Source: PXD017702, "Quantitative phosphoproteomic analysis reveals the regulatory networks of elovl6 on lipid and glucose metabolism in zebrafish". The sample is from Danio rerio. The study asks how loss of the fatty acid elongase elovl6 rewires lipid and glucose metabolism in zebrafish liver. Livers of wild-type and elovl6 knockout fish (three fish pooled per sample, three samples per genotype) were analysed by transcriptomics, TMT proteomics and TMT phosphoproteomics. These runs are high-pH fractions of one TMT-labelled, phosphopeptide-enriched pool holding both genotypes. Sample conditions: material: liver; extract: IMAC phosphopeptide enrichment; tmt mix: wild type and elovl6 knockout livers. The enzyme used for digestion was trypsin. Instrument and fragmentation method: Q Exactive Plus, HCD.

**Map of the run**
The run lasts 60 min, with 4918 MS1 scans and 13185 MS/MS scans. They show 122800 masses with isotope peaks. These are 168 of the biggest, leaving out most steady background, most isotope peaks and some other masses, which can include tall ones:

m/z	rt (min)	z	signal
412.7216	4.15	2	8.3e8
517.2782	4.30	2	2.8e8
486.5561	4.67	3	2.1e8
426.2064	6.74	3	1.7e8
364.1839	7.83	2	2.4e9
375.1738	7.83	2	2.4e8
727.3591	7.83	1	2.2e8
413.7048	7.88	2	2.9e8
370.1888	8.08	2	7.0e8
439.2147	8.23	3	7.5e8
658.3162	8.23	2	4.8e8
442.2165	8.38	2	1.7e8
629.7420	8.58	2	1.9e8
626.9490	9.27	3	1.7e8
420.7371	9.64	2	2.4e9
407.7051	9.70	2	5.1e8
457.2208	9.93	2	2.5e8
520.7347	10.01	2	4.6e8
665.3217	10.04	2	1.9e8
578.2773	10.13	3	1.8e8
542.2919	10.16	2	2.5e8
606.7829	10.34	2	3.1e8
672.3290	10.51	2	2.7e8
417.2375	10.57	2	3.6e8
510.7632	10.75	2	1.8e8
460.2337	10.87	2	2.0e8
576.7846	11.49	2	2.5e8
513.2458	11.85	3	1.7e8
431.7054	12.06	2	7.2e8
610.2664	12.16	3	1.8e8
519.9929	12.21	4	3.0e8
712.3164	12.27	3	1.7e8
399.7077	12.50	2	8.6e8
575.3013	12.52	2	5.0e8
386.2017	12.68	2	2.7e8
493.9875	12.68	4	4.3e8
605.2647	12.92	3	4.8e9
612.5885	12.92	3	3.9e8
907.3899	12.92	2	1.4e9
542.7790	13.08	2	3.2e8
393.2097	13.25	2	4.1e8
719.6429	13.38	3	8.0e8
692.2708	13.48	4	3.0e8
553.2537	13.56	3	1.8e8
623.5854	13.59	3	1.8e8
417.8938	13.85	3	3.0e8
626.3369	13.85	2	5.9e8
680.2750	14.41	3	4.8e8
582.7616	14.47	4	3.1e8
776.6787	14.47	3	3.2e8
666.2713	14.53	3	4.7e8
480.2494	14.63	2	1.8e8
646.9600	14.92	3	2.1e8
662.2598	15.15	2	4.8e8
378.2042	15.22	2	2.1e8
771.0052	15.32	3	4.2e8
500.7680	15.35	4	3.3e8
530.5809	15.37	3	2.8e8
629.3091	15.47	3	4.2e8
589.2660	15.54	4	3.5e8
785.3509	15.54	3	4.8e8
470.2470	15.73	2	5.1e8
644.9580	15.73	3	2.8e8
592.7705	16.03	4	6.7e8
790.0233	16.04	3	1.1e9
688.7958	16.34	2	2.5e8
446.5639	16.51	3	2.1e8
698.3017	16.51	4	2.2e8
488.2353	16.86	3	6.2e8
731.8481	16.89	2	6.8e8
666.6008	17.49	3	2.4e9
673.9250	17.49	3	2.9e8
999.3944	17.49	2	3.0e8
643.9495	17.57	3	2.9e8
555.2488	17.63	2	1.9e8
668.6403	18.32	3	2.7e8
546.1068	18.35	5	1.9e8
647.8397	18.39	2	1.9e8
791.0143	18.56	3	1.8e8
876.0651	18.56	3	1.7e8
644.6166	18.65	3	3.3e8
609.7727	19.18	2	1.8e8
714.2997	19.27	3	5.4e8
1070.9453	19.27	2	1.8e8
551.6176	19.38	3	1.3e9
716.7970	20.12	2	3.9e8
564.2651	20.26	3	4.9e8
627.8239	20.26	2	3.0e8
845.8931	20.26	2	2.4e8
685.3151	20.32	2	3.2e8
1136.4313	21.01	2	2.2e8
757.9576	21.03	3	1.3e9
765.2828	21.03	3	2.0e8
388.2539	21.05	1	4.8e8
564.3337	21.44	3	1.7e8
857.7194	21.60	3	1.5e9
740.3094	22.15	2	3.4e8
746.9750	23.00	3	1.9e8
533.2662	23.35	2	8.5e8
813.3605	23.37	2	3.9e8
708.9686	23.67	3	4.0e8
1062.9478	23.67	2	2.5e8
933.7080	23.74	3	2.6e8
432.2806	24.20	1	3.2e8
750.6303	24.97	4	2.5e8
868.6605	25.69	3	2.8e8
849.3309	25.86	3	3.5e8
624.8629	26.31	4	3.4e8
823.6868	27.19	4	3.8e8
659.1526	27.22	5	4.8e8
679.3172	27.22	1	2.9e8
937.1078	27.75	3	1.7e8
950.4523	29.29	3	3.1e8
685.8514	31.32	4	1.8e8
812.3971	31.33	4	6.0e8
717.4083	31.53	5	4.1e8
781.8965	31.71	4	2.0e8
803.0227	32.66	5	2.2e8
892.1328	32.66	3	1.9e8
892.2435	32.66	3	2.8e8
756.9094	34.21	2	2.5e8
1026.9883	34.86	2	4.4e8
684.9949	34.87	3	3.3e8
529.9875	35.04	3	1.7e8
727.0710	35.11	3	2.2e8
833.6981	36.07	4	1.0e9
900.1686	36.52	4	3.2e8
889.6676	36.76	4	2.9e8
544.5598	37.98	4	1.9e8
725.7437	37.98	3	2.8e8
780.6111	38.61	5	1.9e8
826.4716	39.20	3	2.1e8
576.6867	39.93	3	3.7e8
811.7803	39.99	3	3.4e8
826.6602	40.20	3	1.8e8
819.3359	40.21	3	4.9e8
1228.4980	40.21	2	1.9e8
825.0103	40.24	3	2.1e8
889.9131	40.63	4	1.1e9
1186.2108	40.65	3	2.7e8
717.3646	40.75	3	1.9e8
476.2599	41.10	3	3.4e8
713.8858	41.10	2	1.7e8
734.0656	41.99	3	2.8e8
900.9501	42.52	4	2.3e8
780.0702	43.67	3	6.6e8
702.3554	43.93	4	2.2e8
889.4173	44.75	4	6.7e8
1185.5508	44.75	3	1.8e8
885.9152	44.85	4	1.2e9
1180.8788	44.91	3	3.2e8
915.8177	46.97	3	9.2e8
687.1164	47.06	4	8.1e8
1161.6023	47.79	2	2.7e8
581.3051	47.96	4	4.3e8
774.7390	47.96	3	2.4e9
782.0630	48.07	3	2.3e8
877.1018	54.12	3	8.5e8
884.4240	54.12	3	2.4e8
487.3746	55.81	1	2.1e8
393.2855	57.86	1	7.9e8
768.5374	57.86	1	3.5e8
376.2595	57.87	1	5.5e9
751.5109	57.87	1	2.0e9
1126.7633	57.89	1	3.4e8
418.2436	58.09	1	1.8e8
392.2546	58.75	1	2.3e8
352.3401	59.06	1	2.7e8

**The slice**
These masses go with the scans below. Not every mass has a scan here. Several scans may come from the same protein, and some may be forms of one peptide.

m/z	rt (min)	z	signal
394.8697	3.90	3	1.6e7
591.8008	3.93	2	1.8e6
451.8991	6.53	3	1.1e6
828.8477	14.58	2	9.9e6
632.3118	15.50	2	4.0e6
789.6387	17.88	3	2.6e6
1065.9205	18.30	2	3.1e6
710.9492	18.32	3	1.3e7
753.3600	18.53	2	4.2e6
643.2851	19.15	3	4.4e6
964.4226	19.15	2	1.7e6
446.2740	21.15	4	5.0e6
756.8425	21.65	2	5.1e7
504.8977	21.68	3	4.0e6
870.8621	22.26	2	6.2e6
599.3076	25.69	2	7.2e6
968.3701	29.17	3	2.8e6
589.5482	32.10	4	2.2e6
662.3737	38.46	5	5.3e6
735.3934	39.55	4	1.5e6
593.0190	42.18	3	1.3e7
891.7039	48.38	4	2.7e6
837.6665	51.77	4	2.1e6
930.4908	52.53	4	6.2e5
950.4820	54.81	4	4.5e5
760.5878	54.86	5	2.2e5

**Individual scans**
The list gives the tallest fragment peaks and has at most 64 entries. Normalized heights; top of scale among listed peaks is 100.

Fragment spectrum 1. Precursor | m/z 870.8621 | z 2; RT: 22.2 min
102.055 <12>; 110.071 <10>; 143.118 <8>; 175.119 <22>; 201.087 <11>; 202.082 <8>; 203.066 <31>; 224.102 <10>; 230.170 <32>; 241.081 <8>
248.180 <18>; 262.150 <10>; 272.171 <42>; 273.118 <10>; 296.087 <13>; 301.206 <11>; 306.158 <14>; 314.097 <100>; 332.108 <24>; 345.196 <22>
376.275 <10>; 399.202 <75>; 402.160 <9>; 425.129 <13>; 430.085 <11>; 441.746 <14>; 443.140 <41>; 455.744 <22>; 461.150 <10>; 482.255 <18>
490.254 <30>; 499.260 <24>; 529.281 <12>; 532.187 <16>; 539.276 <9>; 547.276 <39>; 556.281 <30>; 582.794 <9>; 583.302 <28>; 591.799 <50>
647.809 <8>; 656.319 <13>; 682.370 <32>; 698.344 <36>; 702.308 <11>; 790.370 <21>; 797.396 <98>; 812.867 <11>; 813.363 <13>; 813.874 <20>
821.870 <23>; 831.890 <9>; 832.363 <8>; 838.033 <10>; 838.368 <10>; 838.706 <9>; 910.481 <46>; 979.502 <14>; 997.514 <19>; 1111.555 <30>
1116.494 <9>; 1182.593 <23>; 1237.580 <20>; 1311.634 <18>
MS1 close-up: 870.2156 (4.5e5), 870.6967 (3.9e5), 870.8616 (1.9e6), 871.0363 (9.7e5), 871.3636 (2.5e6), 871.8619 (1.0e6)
Explained peaks:
- y3 +ES[Phospho]D, 430.085
- b1 +[TMT6plex]-D, 345.196
- b2 +H, 482.255
- b3 +T, 583.302
- b4 +V, 682.370
- b5 +D, 797.396
- b6 +I, 910.481
- b6(2+), 455.744
- b7 +S, 997.514
- b7(2+), 499.260
- b8 +N, 1111.555
- b8(2+), 556.281
- b9 +A, 1182.593
- b9(2+), 591.799
- b10 +E, 1311.634
- b10(2+), 656.319
- y2-H3PO4, 203.066
- y3-H3PO4, 332.108
- y4-H3PO4, 461.150
- y5-H3PO4, 532.187
- b7-H2O, 979.502
- b7-H2O(2+), 490.254
- b8-H2O(2+), 547.276
- b9-H2O(2+), 582.794
- b10-NH3(2+), 647.809
- precursor-H3PO4(2+), 821.870
- int AE, 201.087
- int SN, 202.082
- int SNA, 273.118
- int SNAE, 402.160
- imm E, 102.055
- imm H, 110.071
- whole tag, 230.170
Candidates: {"[TMT6plex]-DHTVDISNAEES[Phospho]D": 0.99}

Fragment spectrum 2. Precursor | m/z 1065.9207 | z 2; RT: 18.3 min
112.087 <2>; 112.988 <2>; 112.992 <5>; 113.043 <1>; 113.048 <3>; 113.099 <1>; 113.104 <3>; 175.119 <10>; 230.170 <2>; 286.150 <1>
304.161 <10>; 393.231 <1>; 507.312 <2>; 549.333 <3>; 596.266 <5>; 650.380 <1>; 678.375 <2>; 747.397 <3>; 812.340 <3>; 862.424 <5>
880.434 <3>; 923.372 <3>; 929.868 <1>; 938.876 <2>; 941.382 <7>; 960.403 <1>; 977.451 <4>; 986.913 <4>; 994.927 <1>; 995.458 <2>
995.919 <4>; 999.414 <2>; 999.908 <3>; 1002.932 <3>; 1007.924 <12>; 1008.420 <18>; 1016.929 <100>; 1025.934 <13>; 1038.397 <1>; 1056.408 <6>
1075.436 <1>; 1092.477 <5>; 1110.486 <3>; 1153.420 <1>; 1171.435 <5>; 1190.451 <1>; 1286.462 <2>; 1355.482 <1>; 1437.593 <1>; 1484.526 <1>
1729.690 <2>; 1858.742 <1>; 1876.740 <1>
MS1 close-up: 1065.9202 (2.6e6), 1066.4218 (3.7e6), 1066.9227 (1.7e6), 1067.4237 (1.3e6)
Explained peaks:
- y1 +R, 175.119
- y2 +E, 304.161
- y4 +YE, 596.266
- y6 +SE, 812.340
- y7 +E, 941.382
- y8 +D, 1056.408
- y9 +D, 1171.435
- y10 +D, 1286.462
- b1 +[TMT6plex]-Y, 393.231
- b2 +R, 549.333
- b3 +E, 678.375
- b5 +S[Phospho]D, 960.403
- b6 +D, 1075.436
- b7 +D, 1190.451
- y2-H2O, 286.150
- y7-H2O, 923.372
- y8-H2O, 1038.397
- y9-H2O, 1153.420
- y11-H3PO4, 1355.482
- y12-H3PO4, 1484.526
- b4-H3PO4, 747.397
- b5-H3PO4, 862.424
- b6-H3PO4, 977.451
- b7-H3PO4, 1092.477
- b10-H3PO4, 1437.593
- b12-H3PO4, 1729.690
- b13-H3PO4, 1858.742
- b13-H3PO4(2+), 929.868
- a3, 650.380
- precursor-H3PO4(2+), 1016.929
- imm R-NH3, 112.087
- whole tag, 230.170
Candidates: {"[TMT6plex]-YRES[Phospho]DDDESEYEER": 0.99}

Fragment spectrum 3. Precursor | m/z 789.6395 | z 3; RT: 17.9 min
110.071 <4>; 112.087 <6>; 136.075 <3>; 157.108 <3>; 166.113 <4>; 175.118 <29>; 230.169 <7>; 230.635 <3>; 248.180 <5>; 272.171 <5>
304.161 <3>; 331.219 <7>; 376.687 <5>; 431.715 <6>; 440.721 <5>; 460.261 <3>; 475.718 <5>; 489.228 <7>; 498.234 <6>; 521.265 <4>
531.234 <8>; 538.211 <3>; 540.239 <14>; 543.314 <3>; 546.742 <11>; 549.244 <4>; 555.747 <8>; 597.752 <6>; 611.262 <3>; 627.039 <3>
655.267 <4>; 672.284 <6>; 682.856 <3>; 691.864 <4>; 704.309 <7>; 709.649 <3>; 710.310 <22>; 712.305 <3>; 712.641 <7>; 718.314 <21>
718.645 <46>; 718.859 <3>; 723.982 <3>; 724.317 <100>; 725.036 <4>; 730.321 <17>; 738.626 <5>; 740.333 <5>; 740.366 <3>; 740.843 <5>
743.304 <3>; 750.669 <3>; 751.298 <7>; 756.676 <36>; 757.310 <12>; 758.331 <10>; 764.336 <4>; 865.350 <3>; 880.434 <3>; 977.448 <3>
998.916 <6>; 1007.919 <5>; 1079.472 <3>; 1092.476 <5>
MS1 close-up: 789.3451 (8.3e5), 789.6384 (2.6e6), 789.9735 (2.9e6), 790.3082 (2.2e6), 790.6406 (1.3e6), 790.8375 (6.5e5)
Explained peaks:
- y1 +R, 175.118
- y2 +R, 331.219
- y2(2+), 166.113
- y3 +E, 460.261
- y3(2+), 230.635
- y5(2+) +YE, 376.687
- b6(2+), 538.211
- y1-H2O, 157.108
- y7-H3PO4(2+), 475.718
- y8-H3PO4, 1079.472
- y8-H3PO4(2+), 540.239
- y9-H3PO4(2+), 597.752
- y10-H3PO4(2+), 655.267
- b5-H3PO4(2+), 431.715
- b6-H3PO4, 977.448
- b6-H3PO4(2+), 489.228
- b7-H3PO4, 1092.476
- b7-H3PO4(2+), 546.742
- b8-H3PO4(2+), 611.262
- imm R-NH3, 112.087
- imm Y, 136.075
- whole tag, 230.169
Candidates: {"[TMT6plex]-YRES[Phospho]DDDES[Phospho]EYEERR": 0.99}

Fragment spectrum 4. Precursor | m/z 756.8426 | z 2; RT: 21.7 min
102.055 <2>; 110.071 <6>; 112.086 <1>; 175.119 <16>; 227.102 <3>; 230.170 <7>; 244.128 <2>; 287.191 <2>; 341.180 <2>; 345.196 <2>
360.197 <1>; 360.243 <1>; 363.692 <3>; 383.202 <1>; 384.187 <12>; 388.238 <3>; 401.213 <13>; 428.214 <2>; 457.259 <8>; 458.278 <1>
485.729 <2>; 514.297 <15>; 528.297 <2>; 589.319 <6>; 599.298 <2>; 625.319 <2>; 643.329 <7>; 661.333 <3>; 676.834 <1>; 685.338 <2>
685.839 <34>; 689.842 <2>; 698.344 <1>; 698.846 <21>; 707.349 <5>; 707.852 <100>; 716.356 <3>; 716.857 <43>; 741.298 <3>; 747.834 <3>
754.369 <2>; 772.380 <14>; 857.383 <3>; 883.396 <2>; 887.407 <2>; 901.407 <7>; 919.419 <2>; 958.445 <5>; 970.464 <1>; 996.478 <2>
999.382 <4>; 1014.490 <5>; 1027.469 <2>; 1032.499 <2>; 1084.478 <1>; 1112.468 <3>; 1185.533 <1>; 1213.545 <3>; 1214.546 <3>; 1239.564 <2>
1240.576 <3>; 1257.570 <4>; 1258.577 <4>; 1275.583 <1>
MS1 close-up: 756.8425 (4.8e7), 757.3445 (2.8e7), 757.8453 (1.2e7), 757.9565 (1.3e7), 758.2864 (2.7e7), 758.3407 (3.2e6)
Explained peaks:
- y1 +R, 175.119
- y3 +PE, 401.213
- y4 +I, 514.297
- y6 +EE, 772.380
- y7 +D, 887.407
- y8 +A, 958.445
- b1 +[TMT6plex]-G, 287.191
- b2 +T, 388.238
- b5 +S[Phospho]AD, 741.298
- b7 +EE, 999.382
- b8 +I, 1112.468
- y3-H2O, 383.202
- y3-NH3, 384.187
- y6-H2O, 754.369
- y9-H3PO4, 1027.469
- b3-H3PO4, 457.259
- b4-H3PO4, 528.297
- b7-H3PO4, 901.407
- b8-H3PO4, 1014.490
- b10-H3PO4, 1240.576
- a2, 360.243
- a8, 1084.478
- precursor-H3PO4(2+), 707.852
- precursor-H2O(2+), 747.834
- int PE, 227.102
- imm E, 102.055
- imm R-NH3, 112.086
- whole tag, 230.170
Candidates: {"[TMT6plex]-GTS[Phospho]ADEEIPER": 0.99}

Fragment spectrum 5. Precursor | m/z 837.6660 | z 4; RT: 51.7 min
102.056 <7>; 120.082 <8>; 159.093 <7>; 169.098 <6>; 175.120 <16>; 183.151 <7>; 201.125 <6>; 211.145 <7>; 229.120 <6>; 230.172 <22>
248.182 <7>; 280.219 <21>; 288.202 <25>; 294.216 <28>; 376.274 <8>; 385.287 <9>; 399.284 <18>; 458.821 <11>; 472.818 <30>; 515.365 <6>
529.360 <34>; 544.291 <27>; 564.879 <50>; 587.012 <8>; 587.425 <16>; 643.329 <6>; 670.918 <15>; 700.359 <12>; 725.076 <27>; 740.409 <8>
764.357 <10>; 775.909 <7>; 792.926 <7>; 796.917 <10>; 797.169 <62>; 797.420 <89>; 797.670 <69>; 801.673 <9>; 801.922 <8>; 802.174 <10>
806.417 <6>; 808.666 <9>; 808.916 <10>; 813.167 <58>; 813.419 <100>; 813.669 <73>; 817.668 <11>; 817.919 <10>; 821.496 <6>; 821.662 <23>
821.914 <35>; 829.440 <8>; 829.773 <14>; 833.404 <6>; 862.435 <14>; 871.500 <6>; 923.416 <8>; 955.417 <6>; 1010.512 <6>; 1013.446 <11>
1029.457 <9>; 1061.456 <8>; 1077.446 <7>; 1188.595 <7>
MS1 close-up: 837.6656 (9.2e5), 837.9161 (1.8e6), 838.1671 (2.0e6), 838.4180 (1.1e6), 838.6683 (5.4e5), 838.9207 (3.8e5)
Explained peaks:
- y1 +R, 175.120
- y2 +L, 288.202
- y6, 764.357
- b1 +[TMT6plex]-K[TMT6plex], 587.425
- b1(2+), 294.216
- b3(2+) +PL, 399.284
- b4(2+) +F, 472.818
- b5(2+) +L, 529.360
- b6(2+) +A, 564.879
- b8(2+) +PD, 670.918
- b11(3+) +FDR, 587.012
- b14(3+) +WLD, 725.076
- y6-CH4SO, 700.359
- y9-H3PO4, 1077.446
- y15-H3PO4(2+), 955.417
- y17-H3PO4(2+), 1061.456
- b11-NH3(2+), 871.500
- precursor-H3PO4(4+), 813.167
- precursor-CH4SO(4+), 821.662
- precursor-NH3(4+), 833.404
- imm F, 120.082
- imm W, 159.093
- whole tag, 230.172
- precursor-H3PO4(4+) iso1, 813.419
- precursor-H3PO4(4+) iso2, 813.669
- precursor-CH4SO(4+) iso1, 821.914
Candidates: {"[TMT6plex]-K[TMT6plex]PLFLAPDFDRWLDES[Phospho]DAEM[Oxidation]ELR": 0.99}

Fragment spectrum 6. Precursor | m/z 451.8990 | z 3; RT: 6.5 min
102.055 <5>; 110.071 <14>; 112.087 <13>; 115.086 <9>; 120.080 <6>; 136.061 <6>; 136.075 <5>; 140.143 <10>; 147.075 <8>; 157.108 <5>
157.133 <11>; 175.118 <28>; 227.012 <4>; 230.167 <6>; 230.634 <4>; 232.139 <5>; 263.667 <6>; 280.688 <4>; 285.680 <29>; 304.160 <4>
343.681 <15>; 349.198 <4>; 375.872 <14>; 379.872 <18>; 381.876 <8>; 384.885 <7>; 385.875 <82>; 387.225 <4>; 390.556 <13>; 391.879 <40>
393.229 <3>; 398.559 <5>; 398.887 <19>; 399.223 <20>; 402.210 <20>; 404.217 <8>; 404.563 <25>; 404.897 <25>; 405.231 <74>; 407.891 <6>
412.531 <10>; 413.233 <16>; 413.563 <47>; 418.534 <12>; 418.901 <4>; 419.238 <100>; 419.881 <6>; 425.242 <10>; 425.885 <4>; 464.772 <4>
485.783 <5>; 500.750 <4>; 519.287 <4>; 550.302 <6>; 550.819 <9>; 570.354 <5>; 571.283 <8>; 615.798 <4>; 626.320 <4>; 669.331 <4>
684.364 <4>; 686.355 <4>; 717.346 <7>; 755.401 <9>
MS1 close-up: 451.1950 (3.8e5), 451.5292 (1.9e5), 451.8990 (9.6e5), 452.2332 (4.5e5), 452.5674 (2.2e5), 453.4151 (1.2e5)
Explained peaks:
- y1 +R, 175.118
- y2 +E, 304.160
- y3(2+) +R, 230.634
- y5 +PE, 686.355
- y5(2+), 343.681
- y1-H2O, 157.108
- y5-NH3, 669.331
- b3-H3PO4, 570.354
- b3-H3PO4(2+), 285.680
- precursor-H3PO4(3+), 419.238
- imm E, 102.055
- imm R-NH3, 112.087
- whole tag, 230.167
Candidates: {"[TMT6plex]-RTT[Phospho]PERER": 0.80, "[TMT6plex]-RT[Phospho]TPERER": 0.15}

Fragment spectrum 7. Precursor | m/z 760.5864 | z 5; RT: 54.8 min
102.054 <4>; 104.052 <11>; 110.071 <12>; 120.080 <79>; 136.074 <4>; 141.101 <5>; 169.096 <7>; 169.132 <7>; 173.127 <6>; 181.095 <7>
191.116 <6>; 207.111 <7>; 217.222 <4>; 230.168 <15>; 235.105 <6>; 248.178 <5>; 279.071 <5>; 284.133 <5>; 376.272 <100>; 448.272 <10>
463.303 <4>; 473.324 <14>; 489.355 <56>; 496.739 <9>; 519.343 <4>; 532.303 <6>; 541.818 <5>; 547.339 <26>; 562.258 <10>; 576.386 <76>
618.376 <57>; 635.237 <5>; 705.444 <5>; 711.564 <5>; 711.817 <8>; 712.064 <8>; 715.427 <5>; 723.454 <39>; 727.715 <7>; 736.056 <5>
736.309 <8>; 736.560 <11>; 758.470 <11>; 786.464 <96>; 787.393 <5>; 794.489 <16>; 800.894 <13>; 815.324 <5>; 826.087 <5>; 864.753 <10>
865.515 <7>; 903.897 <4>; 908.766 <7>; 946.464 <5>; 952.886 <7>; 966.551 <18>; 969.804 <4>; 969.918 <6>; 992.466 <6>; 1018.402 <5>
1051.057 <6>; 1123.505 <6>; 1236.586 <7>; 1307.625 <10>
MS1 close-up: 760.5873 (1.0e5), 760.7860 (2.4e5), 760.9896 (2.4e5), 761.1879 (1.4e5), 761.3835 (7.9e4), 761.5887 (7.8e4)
Explained peaks:
- y1 +K[TMT6plex], 376.272
- y2 +L, 489.355
- y3 +S, 576.386
- y4 +F, 723.454
- y5 +A, 794.489
- y17(2+), 1051.057
- b2 +[TMT6plex]-AF, 448.272
- b3 +V, 547.339
- b4 +A, 618.376
- b5 +P, 715.427
- b6 +A, 786.464
- y4-H2O, 705.444
- b8-H3PO4, 966.551
- a3, 519.343
- a6, 758.470
- int AP-CO, 141.101
- int AP, 169.096
- int FS-CO, 207.111
- int FS, 235.105
- int PT[Phospho], 279.071
- int PSSS[Phospho]PV, 635.237
- imm E, 102.054
- imm M, 104.052
- imm H, 110.071
- imm F, 120.080
- whole tag, 230.168
Candidates: {"[TMT6plex]-AFVAPAPT[Phospho]PSSS[Phospho]PVPTLSAHQQEMLAAFSLK[TMT6plex]": 0.55, "[TMT6plex]-AFVAPAPT[Phospho]PSS[Phospho]SPVPTLSAHQQEMLAAFSLK[TMT6plex]": 0.15, "[TMT6plex]-AFVAPAPT[Phospho]PS[Phospho]SSPVPTLSAHQQEMLAAFSLK[TMT6plex]": 0.10}

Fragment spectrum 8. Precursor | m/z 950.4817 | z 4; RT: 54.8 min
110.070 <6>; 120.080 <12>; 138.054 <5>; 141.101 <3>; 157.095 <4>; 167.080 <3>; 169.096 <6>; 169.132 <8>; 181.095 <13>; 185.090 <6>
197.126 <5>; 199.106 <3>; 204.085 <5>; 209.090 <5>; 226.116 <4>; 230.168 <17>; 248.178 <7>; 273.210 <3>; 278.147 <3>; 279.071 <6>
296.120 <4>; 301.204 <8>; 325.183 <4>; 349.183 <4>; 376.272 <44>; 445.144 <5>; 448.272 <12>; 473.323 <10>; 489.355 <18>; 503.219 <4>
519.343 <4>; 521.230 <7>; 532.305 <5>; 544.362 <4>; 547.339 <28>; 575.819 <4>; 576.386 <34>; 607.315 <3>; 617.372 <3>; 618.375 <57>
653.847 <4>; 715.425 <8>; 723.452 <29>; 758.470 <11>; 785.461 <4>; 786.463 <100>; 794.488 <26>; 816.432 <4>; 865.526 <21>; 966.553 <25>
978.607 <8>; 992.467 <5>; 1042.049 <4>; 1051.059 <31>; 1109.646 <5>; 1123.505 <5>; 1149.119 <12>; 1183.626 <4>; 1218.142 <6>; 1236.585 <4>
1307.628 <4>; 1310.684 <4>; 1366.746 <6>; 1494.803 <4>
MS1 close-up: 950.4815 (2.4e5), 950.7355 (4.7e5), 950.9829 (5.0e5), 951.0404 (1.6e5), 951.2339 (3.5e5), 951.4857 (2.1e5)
Explained peaks:
- y1 +K[TMT6plex], 376.272
- y2 +L, 489.355
- y3 +S, 576.386
- y4 +F, 723.452
- y5 +A, 794.488
- y6 +A, 865.526
- y7 +L, 978.607
- y8 +M, 1109.646
- y10 +QE, 1366.746
- y11 +Q, 1494.803
- y12(2+) +H, 816.432
- y17(2+), 1051.059
- y19(2+) +PV, 1149.119
- b1 +[TMT6plex]-A, 301.204
- b2 +F, 448.272
- b3 +V, 547.339
- b4 +A, 618.375
- b5 +P, 715.425
- b6 +A, 786.463
- y17-H2O(2+), 1042.049
- y20-H3PO4(2+), 1183.626
- b8-H3PO4, 966.553
- a1, 273.210
- a3, 519.343
- a6, 758.470
- int AP-CO, 141.101
- int PS-CO, 157.095
- int PS-H2O, 167.080
- int AP, 169.096
- int PV-CO, 169.132
- int PT-H2O, 181.095
- int PS, 185.090
- int PV, 197.126
- int PT, 199.106
- int PT[Phospho], 279.071
- int PTLSAH, 607.315
- imm H, 110.070
- imm F, 120.080
- whole tag, 230.168
Candidates: {"[TMT6plex]-AFVAPAPT[Phospho]PSSS[Phospho]PVPTLSAHQQEMLAAFSLK[TMT6plex]": 0.90}

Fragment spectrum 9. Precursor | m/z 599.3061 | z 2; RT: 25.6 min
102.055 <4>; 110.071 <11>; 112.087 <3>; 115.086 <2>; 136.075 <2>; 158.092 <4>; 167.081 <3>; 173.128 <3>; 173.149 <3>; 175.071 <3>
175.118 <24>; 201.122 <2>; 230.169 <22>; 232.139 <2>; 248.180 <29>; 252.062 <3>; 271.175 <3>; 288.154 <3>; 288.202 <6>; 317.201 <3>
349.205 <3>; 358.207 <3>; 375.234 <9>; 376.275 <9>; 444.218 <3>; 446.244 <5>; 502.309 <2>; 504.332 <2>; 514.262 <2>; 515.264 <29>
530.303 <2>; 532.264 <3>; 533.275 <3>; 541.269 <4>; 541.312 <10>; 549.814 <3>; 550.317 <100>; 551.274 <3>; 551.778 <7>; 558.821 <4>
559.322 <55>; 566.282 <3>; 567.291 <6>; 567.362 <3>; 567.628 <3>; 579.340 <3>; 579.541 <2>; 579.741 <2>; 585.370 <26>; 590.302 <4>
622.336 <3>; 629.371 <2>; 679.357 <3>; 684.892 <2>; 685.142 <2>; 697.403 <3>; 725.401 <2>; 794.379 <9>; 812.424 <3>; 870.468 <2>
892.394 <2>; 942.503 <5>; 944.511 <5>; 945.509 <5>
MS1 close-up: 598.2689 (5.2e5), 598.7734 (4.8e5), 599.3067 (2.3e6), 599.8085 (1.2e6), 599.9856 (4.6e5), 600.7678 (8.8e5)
Explained peaks:
- y1 +R, 175.118
- y2 +I, 288.202
- y3 +S, 375.234
- y5 +PI, 585.370
- b1 +[TMT6plex]-S, 317.201
- b2 +E, 446.244
- y1-NH3, 158.092
- y2-NH3, 271.175
- y3-NH3, 358.207
- y5-H2O, 567.362
- b3-H3PO4, 515.264
- b5-H3PO4, 725.401
- b6-H3PO4, 812.424
- b6-H2O, 892.394
- precursor-H3PO4(2+), 550.317
- precursor-H2O(2+), 590.302
- int IS-CO, 173.128
- int IS, 201.122
- imm E, 102.055
- imm R-NH3, 112.087
- whole tag, 230.169
Candidates: {"[TMT6plex]-SES[Phospho]PISIR": 0.99}

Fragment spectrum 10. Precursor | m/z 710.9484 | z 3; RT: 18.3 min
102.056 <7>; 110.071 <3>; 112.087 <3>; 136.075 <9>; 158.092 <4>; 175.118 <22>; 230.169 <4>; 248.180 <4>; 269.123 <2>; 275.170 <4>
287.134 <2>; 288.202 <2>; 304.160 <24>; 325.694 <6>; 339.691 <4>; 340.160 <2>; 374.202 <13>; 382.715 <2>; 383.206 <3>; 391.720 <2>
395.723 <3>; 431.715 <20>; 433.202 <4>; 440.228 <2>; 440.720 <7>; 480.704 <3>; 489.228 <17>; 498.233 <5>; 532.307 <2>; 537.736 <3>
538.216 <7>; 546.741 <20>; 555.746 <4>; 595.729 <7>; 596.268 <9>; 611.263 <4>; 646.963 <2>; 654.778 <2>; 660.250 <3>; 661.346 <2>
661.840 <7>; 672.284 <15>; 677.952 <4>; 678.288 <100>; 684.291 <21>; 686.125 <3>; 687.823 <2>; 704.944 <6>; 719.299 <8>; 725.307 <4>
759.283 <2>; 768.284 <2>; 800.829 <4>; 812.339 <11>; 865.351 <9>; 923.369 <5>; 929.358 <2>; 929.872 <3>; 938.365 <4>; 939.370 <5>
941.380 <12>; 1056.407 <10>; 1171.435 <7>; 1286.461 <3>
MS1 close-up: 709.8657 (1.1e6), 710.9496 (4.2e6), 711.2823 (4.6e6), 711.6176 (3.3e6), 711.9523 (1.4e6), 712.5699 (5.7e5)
Same neutral mass as scan 2, in a different charge state and at about the same time. Shared peaks include scan 2's y1, y2, y4, y6, y7, y8, y9 and y10.
Explained peaks:
- y1 +R, 175.118
- y2 +E, 304.160
- y3 +E, 433.202
- y4 +Y, 596.268
- y5 +E, 725.307
- y6 +S, 812.339
- y7 +E, 941.380
- y8 +D, 1056.407
- y9 +D, 1171.435
- y10 +D, 1286.461
- b2(2+) +[TMT6plex]-YR, 275.170
- b3(2+) +E, 339.691
- b5(2+) +S[Phospho]D, 480.704
- b6(2+) +D, 538.216
- b7(2+) +D, 595.729
- b8(2+) +E, 660.250
- b10(2+) +SE, 768.284
- y1-NH3, 158.092
- y2-NH3, 287.134
- y7-H2O, 923.369
- b2-NH3, 532.307
- b3-NH3, 661.346
- b4-H3PO4(2+), 374.202
- b5-H3PO4(2+), 431.715
- b6-H3PO4(2+), 489.228
- b7-H3PO4(2+), 546.741
- b8-H3PO4(2+), 611.263
- b9-H3PO4(2+), 654.778
- b10-H3PO4(2+), 719.299
- b10-H2O(2+), 759.283
- b11-H3PO4(2+), 800.829
- b12-H3PO4(2+), 865.351
- b13-H3PO4(2+), 929.872
- precursor-H3PO4(3+), 678.288
- precursor-H2O(3+), 704.944
- imm E, 102.056
- imm R-NH3, 112.087
- imm Y, 136.075
- whole tag, 230.169
Candidates: {"[TMT6plex]-YRES[Phospho]DDDESEYEER": 0.99}

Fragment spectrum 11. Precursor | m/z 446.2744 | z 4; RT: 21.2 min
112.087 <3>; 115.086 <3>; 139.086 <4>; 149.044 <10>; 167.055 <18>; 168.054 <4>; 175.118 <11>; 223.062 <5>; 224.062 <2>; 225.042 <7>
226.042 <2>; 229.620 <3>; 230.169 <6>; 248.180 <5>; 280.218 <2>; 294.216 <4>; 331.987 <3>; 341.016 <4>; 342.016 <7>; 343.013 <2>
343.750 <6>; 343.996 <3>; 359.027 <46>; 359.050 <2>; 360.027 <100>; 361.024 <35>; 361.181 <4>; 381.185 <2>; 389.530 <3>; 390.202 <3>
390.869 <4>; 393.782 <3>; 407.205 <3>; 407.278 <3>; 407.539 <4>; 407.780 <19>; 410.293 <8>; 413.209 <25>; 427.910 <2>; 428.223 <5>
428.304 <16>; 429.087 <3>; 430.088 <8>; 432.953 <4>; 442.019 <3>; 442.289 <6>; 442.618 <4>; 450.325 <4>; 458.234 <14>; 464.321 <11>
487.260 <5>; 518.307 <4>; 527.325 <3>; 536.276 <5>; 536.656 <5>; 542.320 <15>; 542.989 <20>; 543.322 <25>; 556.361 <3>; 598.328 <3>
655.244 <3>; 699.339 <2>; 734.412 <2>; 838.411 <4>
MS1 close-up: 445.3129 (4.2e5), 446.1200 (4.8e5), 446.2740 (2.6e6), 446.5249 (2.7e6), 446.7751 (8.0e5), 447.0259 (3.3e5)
Explained peaks:
- y1 +R, 175.118
- y3 +GE, 361.181
- y4 +P, 458.234
- y4(2+), 229.620
- y8(2+), 428.223
- y11(2+) +VQI, 598.328
- b1(2+) +[TMT6plex]-K[TMT6plex], 294.216
- b2(2+) +V, 343.750
- b3(2+) +Q, 407.780
- b4(2+) +I, 464.321
- b6(2+) +PS, 556.361
- b8(3+) +GR, 442.289
- b11(3+) +PGE, 536.656
- y8-NH3, 838.411
- precursor-NH3(4+), 442.019
- imm R-NH3, 112.087
- whole tag, 230.169
Candidates: {"[TMT6plex]-K[TMT6plex]VQIPSGRPGER": 0.99}

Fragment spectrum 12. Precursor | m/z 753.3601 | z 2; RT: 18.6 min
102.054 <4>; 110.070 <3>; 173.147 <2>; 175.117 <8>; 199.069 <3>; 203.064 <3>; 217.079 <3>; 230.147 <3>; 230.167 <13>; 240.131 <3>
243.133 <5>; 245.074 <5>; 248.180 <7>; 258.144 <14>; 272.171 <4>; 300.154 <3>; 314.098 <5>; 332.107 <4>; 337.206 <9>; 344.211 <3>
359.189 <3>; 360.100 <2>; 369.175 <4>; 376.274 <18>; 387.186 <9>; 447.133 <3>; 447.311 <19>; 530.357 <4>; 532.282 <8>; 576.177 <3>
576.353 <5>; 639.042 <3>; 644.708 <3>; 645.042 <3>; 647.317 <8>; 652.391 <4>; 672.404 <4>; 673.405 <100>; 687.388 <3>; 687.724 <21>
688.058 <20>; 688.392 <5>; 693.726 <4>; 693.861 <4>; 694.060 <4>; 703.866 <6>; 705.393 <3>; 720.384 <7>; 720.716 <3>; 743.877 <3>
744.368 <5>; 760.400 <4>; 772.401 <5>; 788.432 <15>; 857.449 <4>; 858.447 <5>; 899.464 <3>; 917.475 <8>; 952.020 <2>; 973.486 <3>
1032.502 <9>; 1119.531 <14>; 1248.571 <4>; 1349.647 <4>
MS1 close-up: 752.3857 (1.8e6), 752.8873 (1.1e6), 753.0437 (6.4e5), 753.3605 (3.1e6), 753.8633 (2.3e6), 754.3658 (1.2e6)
Explained peaks:
- y1 +K[TMT6plex], 376.274
- y2 +A, 447.311
- y3 +E, 576.353
- y4 +P, 673.405
- y5 +D, 788.432
- y6 +E, 917.475
- y7 +D, 1032.502
- y8 +S, 1119.531
- y9 +E, 1248.571
- b3 +SGI, 258.144
- b4 +E, 387.186
- y6-H2O, 899.464
- b3-H2O, 240.131
- b4-H2O, 369.175
- a3, 230.147
- a4, 359.189
- int ES-H2O, 199.069
- int SD, 203.064
- int ES, 217.079
- int IE, 243.133
- int DE, 245.074
- int GIE, 300.154
- int ESD-H2O, 314.098
- int ESD, 332.107
- int DED, 360.100
- int SDED, 447.133
- imm E, 102.054
- whole tag, 230.167
Candidates: {"SGIESDEDPEAK[TMT6plex]": 0.99}

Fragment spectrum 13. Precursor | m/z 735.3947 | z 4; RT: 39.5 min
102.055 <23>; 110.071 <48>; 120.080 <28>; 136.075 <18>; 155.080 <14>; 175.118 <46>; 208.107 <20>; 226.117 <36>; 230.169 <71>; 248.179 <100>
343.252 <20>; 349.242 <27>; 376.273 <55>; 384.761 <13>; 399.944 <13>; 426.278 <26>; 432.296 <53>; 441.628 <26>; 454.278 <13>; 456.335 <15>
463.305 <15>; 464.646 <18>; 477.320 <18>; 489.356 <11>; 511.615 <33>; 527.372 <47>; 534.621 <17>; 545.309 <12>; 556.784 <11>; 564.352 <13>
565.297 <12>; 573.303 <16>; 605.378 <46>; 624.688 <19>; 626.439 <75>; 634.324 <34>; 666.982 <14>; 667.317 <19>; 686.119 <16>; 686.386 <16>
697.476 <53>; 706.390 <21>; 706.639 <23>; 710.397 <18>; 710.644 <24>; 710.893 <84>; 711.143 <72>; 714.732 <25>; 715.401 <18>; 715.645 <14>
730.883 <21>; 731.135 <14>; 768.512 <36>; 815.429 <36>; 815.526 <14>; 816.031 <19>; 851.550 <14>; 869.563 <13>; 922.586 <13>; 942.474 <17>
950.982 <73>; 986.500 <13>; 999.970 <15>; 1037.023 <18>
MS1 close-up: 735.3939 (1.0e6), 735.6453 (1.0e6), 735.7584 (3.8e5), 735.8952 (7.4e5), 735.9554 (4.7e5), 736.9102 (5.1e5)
Explained peaks:
- y1 +R, 175.118
- y5(2+), 454.278
- y10(3+), 511.615
- y14(2+), 999.970
- y14(3+), 666.982
- b1 +[TMT6plex]-L, 343.252
- b2 +L, 456.335
- b3 +A, 527.372
- b4 +V, 626.439
- b5 +A, 697.476
- b6 +A, 768.512
- b7 +T, 869.563
- y14-H3PO4(2+), 950.982
- y15-H3PO4(2+), 986.500
- y16-H3PO4(2+), 1037.023
- b7-H2O, 851.550
- b8-H2O, 922.586
- precursor-H3PO4(4+), 710.893
- precursor-H2O(4+), 730.883
- precursor-NH3(4+), 731.135
- imm E, 102.055
- imm F, 120.080
- whole tag, 230.169
- y14(3+) iso1, 667.317
- precursor-H3PO4(4+) iso1, 711.143
Candidates: {"[TMT6plex]-LLAVAATAPSDS[Phospho]PNREEVFK[TMT6plex]ER": 0.75, "[TMT6plex]-LLAVAATAPS[Phospho]DSPNREEVFK[TMT6plex]ER": 0.25}

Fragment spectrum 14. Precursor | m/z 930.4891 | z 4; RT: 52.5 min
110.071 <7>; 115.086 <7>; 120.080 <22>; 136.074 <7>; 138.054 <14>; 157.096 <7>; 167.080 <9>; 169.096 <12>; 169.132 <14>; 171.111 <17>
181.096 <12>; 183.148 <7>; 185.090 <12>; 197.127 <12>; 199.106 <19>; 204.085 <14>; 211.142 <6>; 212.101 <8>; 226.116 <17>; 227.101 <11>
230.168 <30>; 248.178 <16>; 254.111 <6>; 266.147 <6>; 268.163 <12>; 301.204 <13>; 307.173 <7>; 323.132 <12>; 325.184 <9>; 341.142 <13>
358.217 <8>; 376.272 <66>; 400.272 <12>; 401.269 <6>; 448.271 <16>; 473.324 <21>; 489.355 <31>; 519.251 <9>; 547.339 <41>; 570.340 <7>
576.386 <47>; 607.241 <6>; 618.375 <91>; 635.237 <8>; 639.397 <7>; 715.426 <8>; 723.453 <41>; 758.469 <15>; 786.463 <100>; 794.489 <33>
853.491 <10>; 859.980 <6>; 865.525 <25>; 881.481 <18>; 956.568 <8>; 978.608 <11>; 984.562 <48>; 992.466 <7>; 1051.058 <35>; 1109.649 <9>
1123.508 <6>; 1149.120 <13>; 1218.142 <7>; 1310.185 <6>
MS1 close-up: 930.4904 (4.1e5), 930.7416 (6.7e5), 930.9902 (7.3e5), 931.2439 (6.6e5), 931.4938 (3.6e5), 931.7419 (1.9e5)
Against scan 8, the neutral mass is about 79.97 Da lighter. Recurring here: that scan's y3, y4, y5, y6, y7, y8, y17(2+) and y19(2+).
Explained peaks:
- y1 +K[TMT6plex], 376.272
- y2 +L, 489.355
- y3 +S, 576.386
- y4 +F, 723.453
- y5 +A, 794.489
- y6 +A, 865.525
- y7 +L, 978.608
- y8 +M, 1109.649
- y17(2+), 1051.058
- y19(2+) +PV, 1149.120
- b1 +[TMT6plex]-A, 301.204
- b2 +F, 448.271
- b3 +V, 547.339
- b4 +A, 618.375
- b5 +P, 715.426
- b6 +A, 786.463
- b8 +PT, 984.562
- a6, 758.469
- a8, 956.568
- int PS-CO, 157.096
- int PS-H2O, 167.080
- int AP, 169.096
- int PV-CO, 169.132
- int VA, 171.111
- int PT-H2O, 181.096
- int PS, 185.090
- int PV, 197.127
- int PT, 199.106
- int PAP, 266.147
- int VAP, 268.163
- int PSSS[Phospho]PV, 635.237
- imm H, 110.071
- imm F, 120.080
- whole tag, 230.168
Candidates: {"[TMT6plex]-AFVAPAPTPSSS[Phospho]PVPTLSAHQQEMLAAFSLK[TMT6plex]": 0.70, "[TMT6plex]-AFVAPAPTPSS[Phospho]SPVPTLSAHQQEMLAAFSLK[TMT6plex]": 0.15, "[TMT6plex]-AFVAPAPTPS[Phospho]SSPVPTLSAHQQEMLAAFSLK[TMT6plex]": 0.15}

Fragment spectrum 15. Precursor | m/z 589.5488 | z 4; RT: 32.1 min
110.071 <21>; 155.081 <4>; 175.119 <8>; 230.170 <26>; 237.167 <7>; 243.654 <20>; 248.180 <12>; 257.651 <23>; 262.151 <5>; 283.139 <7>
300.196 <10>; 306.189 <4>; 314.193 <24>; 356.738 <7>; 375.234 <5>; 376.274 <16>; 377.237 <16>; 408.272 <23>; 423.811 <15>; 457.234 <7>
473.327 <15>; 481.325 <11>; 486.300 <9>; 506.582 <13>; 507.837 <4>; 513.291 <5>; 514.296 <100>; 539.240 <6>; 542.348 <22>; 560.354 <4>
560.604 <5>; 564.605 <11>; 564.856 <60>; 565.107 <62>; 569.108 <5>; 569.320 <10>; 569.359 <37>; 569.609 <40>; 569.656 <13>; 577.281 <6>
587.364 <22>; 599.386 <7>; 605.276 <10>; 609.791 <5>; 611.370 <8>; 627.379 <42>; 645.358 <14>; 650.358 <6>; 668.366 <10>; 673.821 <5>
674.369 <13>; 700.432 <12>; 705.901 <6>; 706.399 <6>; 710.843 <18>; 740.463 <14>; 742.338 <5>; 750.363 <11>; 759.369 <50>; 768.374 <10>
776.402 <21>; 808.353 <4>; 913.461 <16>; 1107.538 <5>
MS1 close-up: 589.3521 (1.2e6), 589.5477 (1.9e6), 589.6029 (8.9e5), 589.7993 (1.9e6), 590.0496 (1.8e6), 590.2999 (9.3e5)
Explained peaks:
- y1 +R, 175.119
- y2 +S, 262.151
- y3 +L, 375.234
- y5 +FQ, 650.358
- y14(2+), 808.353
- y14(3+), 539.240
- b1 +[TMT6plex]-F, 377.237
- b2 +H, 514.296
- b2(2+), 257.651
- b3 +L, 627.379
- b3(2+), 314.193
- b4 +L, 740.463
- y7-H3PO4, 776.402
- y8-H3PO4, 913.461
- y8-H3PO4(2+), 457.234
- y10-H3PO4, 1107.538
- y13-H3PO4(2+), 710.843
- y14-H3PO4(2+), 759.369
- a2, 486.300
- a3, 599.386
- int PG, 155.081
- int PGQ, 283.139
- int PGQQGH, 605.276
- imm H, 110.071
- whole tag, 230.170
Candidates: {"[TMT6plex]-FHLLPGQQGHHGS[Phospho]FQLSR": 0.99}

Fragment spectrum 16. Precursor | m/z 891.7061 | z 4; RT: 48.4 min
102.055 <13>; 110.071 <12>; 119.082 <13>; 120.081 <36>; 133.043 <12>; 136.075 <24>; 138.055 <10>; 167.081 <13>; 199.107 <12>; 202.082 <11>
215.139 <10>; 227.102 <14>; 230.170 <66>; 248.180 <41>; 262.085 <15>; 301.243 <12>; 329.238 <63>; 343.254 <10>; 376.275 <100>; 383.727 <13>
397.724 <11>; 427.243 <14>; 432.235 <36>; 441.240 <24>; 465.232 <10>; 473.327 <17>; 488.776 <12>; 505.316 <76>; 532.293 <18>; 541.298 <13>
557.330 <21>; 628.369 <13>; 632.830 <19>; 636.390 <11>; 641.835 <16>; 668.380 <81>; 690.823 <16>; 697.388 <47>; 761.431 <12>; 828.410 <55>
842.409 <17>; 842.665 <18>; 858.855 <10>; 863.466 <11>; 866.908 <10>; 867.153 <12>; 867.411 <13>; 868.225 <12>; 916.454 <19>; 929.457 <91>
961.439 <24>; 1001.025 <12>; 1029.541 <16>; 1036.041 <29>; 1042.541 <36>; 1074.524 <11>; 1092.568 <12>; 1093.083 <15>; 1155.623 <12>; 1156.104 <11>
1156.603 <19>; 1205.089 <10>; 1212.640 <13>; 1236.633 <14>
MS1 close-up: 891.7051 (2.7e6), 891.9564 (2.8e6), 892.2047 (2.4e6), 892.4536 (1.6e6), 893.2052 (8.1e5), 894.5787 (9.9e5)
Explained peaks:
- y1 +K[TMT6plex], 376.275
- y2 +E, 505.316
- y3 +Y, 668.380
- y4 +C[Carbamidomethyl], 828.410
- y5 +T, 929.457
- y5(2+), 465.232
- y6 +I, 1042.541
- y7 +I, 1155.623
- y13(2+), 1036.041
- y17(2+), 1236.633
- b1 +[TMT6plex]-V, 329.238
- b3 +PM, 557.330
- b4 +A, 628.369
- b18(2+), 1205.089
- b5-H3PO4, 697.388
- b7-H2O, 961.439
- b8-H2O, 1074.524
- b18-H3PO4(2+), 1156.104
- b19-H3PO4(2+), 1212.640
- a1, 301.243
- int SN, 202.082
- int IT, 215.139
- int TC[Carbamidomethyl], 262.085
- imm E, 102.055
- imm C(cam), 133.043
- imm Y, 136.075
- whole tag, 230.170
- b18-H3PO4(2+) iso1, 1156.603
Candidates: {"[TMT6plex]-VPMAS[Phospho]PSLSNSIADK[TMT6plex]DQEIITC[Carbamidomethyl]YEK[TMT6plex]": 0.99}

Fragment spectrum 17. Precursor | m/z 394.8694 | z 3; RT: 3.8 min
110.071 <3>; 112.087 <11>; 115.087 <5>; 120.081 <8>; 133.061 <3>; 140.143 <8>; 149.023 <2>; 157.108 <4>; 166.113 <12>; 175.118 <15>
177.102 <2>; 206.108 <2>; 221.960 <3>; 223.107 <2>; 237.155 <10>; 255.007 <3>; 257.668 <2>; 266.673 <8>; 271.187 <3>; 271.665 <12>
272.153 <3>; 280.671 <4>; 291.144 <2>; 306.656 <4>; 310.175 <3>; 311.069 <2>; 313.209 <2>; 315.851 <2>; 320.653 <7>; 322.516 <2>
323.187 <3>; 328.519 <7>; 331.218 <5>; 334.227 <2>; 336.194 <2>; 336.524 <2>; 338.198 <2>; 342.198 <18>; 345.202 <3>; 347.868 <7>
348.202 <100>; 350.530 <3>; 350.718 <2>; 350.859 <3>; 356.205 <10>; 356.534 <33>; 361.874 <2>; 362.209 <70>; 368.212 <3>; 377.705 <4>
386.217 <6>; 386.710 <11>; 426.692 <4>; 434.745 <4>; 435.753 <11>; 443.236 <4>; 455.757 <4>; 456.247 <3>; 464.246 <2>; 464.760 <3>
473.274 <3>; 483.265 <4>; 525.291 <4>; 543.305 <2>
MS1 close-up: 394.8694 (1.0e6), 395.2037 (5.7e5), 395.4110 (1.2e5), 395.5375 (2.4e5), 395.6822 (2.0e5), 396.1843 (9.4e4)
Explained peaks:
- y1 +R, 175.118
- y2 +R, 331.218
- y2(2+), 166.113
- y4(2+) +PD, 272.153
- b2(2+) +[TMT6plex]-SR, 237.155
- b3(2+) +S[Phospho], 320.653
- b5(2+) +PD, 426.692
- y1-H2O, 157.108
- y2-H2O, 313.209
- y4-H2O, 525.291
- b3-H3PO4(2+), 271.665
- b5-H3PO4(2+), 377.705
- b6-H3PO4(2+), 455.757
- precursor-H3PO4(3+), 362.209
- imm R-NH3, 112.087
Candidates: {"[TMT6plex]-SRS[Phospho]PDRR": 0.90, "[TMT6plex]-S[Phospho]RSPDRR": 0.05}

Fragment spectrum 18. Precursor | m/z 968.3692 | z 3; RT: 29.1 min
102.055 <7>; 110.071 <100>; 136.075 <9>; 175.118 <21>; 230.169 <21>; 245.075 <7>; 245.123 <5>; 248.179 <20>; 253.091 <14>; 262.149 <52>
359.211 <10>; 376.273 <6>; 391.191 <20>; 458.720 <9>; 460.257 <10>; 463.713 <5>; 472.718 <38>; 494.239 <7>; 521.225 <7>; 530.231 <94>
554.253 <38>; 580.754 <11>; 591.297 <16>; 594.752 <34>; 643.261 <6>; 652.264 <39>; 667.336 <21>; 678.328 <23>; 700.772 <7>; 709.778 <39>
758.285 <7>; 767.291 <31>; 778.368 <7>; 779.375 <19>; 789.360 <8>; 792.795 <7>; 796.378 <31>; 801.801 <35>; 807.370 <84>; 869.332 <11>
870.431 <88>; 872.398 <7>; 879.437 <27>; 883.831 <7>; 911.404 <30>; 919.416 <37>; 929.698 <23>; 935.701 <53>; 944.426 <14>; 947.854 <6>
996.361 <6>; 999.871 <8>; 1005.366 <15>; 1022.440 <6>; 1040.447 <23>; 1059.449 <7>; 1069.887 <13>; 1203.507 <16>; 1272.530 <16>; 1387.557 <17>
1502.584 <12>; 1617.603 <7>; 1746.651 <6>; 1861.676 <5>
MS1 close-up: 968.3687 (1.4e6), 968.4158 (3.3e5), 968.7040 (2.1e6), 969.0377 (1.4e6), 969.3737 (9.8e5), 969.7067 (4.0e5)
Explained peaks:
- y1 +R, 175.118
- y2 +S, 262.149
- y3 +E, 391.191
- y4 +Y, 554.253
- y5 +I, 667.336
- y6 +E, 796.378
- y7 +D, 911.404
- y8 +E, 1040.447
- y9 +Y, 1203.507
- b1 +[TMT6plex]-E, 359.211
- b2 +T, 460.257
- b3 +M, 591.297
- b4 +S, 678.328
- b5 +E, 807.370
- b6 +H, 944.426
- b6(2+), 472.718
- b7 +D, 1059.449
- b7(2+), 530.231
- b8(2+) +E, 594.752
- b9(2+) +D, 652.264
- b10(2+) +D, 709.778
- b11(2+) +D, 767.291
- y2-NH3, 245.123
- y6-H2O, 778.368
- y8-H2O, 1022.440
- y10-H3PO4, 1272.530
- y11-H3PO4, 1387.557
- y12-H3PO4, 1502.584
- y13-H3PO4, 1617.603
- y14-H3PO4, 1746.651
- y15-H3PO4, 1861.676
- y16-H3PO4(2+), 999.871
- b5-H2O, 789.360
- b6-H2O(2+), 463.713
- b7-H2O(2+), 521.225
- b9-H2O(2+), 643.261
- b10-H2O(2+), 700.772
- b11-H2O(2+), 758.285
- b12-H3PO4(2+), 801.801
- b14-H3PO4(2+), 947.854
- b15-H3PO4(2+), 1005.366
- b16-H3PO4(2+), 1069.887
- a5, 779.375
- precursor-H3PO4(3+), 935.701
- int DE, 245.075
- int HD, 253.091
- imm E, 102.055
- imm H, 110.071
- imm Y, 136.075
- whole tag, 230.169
Candidates: {"[TMT6plex]-ETMSEHDEDDDS[Phospho]YEDEIYESR": 0.99}

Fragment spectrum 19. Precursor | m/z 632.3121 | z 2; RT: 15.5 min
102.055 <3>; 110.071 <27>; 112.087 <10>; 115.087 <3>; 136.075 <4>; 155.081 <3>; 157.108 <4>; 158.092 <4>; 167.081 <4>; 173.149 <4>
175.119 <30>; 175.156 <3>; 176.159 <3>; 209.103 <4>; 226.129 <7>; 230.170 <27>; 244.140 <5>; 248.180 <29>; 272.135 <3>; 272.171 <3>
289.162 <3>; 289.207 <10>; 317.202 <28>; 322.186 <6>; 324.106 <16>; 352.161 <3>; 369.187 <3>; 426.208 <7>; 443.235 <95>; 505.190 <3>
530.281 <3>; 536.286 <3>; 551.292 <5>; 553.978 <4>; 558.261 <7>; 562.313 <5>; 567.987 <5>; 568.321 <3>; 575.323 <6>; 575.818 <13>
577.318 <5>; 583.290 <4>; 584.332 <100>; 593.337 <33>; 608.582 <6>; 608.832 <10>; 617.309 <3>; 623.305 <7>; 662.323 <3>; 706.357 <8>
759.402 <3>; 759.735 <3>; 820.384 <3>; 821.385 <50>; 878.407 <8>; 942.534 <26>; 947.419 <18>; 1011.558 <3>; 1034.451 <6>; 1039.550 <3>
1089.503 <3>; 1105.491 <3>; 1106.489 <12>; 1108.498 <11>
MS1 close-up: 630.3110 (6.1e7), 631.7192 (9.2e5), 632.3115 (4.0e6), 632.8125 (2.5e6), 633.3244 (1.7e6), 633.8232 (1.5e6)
Explained peaks:
- y1 +R, 175.119
- y2 +N, 289.162
- y4 +GP, 443.235
- y5 +D, 558.261
- y8 +PYE, 947.419
- b1 +[TMT6plex]-S, 317.202
- b3 +PY, 577.318
- b4 +E, 706.357
- b5 +D, 821.385
- b6 +G, 878.407
- b8 +PN, 1089.503
- y1-H2O, 157.108
- y1-NH3, 158.092
- y2-NH3, 272.135
- y3-NH3, 369.187
- y4-NH3, 426.208
- a1, 289.207
- precursor-H2O(2+), 623.305
- int PYED, 505.190
- imm E, 102.055
- imm R-NH3, 112.087
- imm Y, 136.075
- whole tag, 230.170
Candidates: {"[TMT6plex]-SPYEDGPNR": 0.99}

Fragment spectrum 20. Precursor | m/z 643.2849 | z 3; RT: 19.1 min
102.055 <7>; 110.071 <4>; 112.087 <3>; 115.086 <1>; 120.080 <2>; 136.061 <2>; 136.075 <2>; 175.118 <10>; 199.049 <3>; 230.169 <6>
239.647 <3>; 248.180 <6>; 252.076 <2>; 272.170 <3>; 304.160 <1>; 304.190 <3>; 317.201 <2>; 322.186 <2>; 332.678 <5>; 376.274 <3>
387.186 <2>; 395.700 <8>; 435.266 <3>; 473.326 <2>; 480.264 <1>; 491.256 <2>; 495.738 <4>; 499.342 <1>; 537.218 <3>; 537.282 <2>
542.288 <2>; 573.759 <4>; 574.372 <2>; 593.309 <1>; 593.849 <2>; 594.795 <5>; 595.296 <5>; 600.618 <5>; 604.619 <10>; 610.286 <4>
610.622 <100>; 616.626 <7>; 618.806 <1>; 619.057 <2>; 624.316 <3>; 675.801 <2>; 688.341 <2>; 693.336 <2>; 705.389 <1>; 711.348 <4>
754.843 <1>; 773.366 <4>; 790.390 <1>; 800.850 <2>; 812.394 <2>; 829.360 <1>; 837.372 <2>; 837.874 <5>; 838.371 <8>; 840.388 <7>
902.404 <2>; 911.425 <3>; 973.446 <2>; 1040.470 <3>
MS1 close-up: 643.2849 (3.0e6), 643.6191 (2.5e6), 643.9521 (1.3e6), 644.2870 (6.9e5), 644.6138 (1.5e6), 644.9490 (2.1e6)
Explained peaks:
- y1 +R, 175.118
- y2 +F, 322.186
- y3(2+) +R, 239.647
- y5(2+) +GE, 332.678
- b1 +[TMT6plex]-S, 317.201
- b2 +Y, 480.264
- b3 +G, 537.282
- b4 +S, 624.316
- b5 +S, 711.348
- b6 +E, 840.388
- b7 +A, 911.425
- b8 +E, 1040.470
- y7-H3PO4, 790.390
- y7-H3PO4(2+), 395.700
- y9-H3PO4(2+), 495.738
- y13-H3PO4(2+), 675.801
- b5-H2O, 693.336
- b13-H3PO4(2+), 754.843
- a6, 812.394
- precursor-H3PO4(3+), 610.622
- imm E, 102.055
- imm R-NH3, 112.087
- imm F, 120.080
- imm Y, 136.075
- whole tag, 230.169
Candidates: {"[TMT6plex]-SYGSSEAEGS[Phospho]GERFR": 0.99}

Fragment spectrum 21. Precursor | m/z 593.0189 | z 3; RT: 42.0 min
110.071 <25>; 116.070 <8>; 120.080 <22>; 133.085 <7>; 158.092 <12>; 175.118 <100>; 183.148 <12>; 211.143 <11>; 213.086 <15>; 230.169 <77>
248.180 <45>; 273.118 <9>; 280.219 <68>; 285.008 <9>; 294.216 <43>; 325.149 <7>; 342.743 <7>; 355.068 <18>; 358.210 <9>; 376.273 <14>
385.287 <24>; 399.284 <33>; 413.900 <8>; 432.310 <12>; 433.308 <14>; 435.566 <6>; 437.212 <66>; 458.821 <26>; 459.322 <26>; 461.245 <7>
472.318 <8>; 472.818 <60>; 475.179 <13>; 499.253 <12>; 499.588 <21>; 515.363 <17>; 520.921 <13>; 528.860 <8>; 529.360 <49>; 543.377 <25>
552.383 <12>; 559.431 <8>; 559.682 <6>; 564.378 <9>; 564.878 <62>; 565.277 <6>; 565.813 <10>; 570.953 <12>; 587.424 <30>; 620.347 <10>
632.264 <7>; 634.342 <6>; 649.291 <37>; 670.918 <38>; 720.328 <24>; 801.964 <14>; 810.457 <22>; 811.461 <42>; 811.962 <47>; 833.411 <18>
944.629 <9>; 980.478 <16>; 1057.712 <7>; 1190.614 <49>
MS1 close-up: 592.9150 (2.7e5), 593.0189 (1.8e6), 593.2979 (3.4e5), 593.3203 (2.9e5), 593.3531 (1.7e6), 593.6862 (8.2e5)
Compared with scan 5, this peptide measures about 1570.60 Da lighter. The peaks in common include scan 5's b1, b1(2+), b3(2+), b4(2+), b5(2+), b6(2+), b8(2+) and y1.
Explained peaks:
- y1 +R, 175.118
- y3 +FD, 437.212
- y5 +PD, 649.291
- y5(2+), 325.149
- y6 +A, 720.328
- y7 +L, 833.411
- y8 +F, 980.478
- y10 +PL, 1190.614
- b1 +[TMT6plex]-K[TMT6plex], 587.424
- b1(2+), 294.216
- b2(2+) +P, 342.743
- b3(2+) +L, 399.284
- b4 +F, 944.629
- b4(2+), 472.818
- b5 +L, 1057.712
- b5(2+), 529.360
- b6(2+) +A, 564.878
- b8(2+) +PD, 670.918
- b10(2+) +FD, 801.964
- y1-NH3, 158.092
- y2-NH3, 273.118
- y5-NH3, 632.264
- a1, 559.431
- int PL-CO, 183.148
- int PL, 211.143
- int PD, 213.086
- int PLF, 358.210
- int PDFD, 475.179
- imm F, 120.080
- whole tag, 230.169
Candidates: {"[TMT6plex]-K[TMT6plex]PLFLAPDFDR": 0.99}

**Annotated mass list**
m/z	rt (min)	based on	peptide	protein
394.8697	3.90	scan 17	[TMT6plex]-SRS[Phospho]PDRR (site uncertain)	tjp1b
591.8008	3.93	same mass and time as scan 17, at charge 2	[TMT6plex]-SRS[Phospho]PDRR (site uncertain)	tjp1b
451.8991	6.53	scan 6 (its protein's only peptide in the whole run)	[TMT6plex]-RTT[Phospho]PERER (site uncertain)	tcf20 (rests on one peptide)
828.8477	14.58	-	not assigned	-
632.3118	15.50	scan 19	[TMT6plex]-SPYEDGPNR	tjp1b
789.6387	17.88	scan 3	[TMT6plex]-YRES[Phospho]DDDES[Phospho]EYEERR	alkbh5
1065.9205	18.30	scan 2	[TMT6plex]-YRES[Phospho]DDDESEYEER	alkbh5
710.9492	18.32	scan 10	[TMT6plex]-YRES[Phospho]DDDESEYEER	alkbh5
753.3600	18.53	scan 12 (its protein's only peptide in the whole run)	SGIESDEDPEAK[TMT6plex]	myh9b (rests on one peptide)
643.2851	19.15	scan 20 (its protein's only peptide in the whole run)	[TMT6plex]-SYGSSEAEGS[Phospho]GERFR	slc35b2 (rests on one peptide)
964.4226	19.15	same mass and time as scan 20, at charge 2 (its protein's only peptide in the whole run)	[TMT6plex]-SYGSSEAEGS[Phospho]GERFR	slc35b2 (rests on one peptide)
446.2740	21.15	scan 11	[TMT6plex]-K[TMT6plex]VQIPSGRPGER	tjp1b
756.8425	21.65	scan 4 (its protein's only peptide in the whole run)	[TMT6plex]-GTS[Phospho]ADEEIPER	sst2 (rests on one peptide)
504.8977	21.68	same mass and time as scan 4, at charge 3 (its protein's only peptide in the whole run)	[TMT6plex]-GTS[Phospho]ADEEIPER	sst2 (rests on one peptide)
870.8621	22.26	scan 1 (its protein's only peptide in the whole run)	[TMT6plex]-DHTVDISNAEES[Phospho]D	zhx3b (rests on one peptide)
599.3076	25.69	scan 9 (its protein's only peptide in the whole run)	[TMT6plex]-SES[Phospho]PISIR	micall1a (rests on one peptide)
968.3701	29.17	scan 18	[TMT6plex]-ETMSEHDEDDDS[Phospho]YEDEIYESR	tjp1b
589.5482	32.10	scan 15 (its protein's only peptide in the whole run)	[TMT6plex]-FHLLPGQQGHHGS[Phospho]FQLSR	cdc42ep2 (rests on one peptide)
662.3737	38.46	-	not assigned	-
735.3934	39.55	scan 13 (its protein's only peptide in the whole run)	[TMT6plex]-LLAVAATAPSDS[Phospho]PNREEVFK[TMT6plex]ER (site uncertain)	vclb (rests on one peptide)
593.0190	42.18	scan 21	[TMT6plex]-K[TMT6plex]PLFLAPDFDR	hacd3
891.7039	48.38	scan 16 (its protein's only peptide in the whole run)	[TMT6plex]-VPMAS[Phospho]PSLSNSIADK[TMT6plex]DQEIITC[Carbamidomethyl]YEK[TMT6plex]	ttc7b (rests on one peptide)
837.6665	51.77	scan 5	[TMT6plex]-K[TMT6plex]PLFLAPDFDRWLDES[Phospho]DAEM[Oxidation]ELR	hacd3
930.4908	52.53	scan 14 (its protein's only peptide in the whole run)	[TMT6plex]-AFVAPAPTPSSS[Phospho]PVPTLSAHQQEMLAAFSLK[TMT6plex] (site uncertain)	nxf1b (rests on one peptide)
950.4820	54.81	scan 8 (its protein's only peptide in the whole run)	[TMT6plex]-AFVAPAPT[Phospho]PSSS[Phospho]PVPTLSAHQQEMLAAFSLK[TMT6plex]	nxf1b (rests on one peptide)
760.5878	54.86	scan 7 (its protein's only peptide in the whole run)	[TMT6plex]-AFVAPAPT[Phospho]PSSS[Phospho]PVPTLSAHQQEMLAAFSLK[TMT6plex] (uncertain)	nxf1b, if the peptide is right (rests on one peptide)

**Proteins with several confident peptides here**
- Scans 2, 3 and 10: 2 peptides of RNA demethylase ALKBH5 (alkbh5, Q08BA6). These scans cover residues 32-46 of its 352 residues.
- Scans 5 and 21: 2 peptides of Very-long-chain (3R)-3-hydroxyacyl-CoA dehydratase (hacd3, Q7SY06). These scans cover residues 97-119 of its 359 residues.
- Scans 11, 17, 18 and 19: 4 peptides of Tight junction protein 1 isoform X1 (tjp1b, A0AC58IYV1). These scans cover residues 202-234, 430-436 and 1239-1247 of its 1853 residues.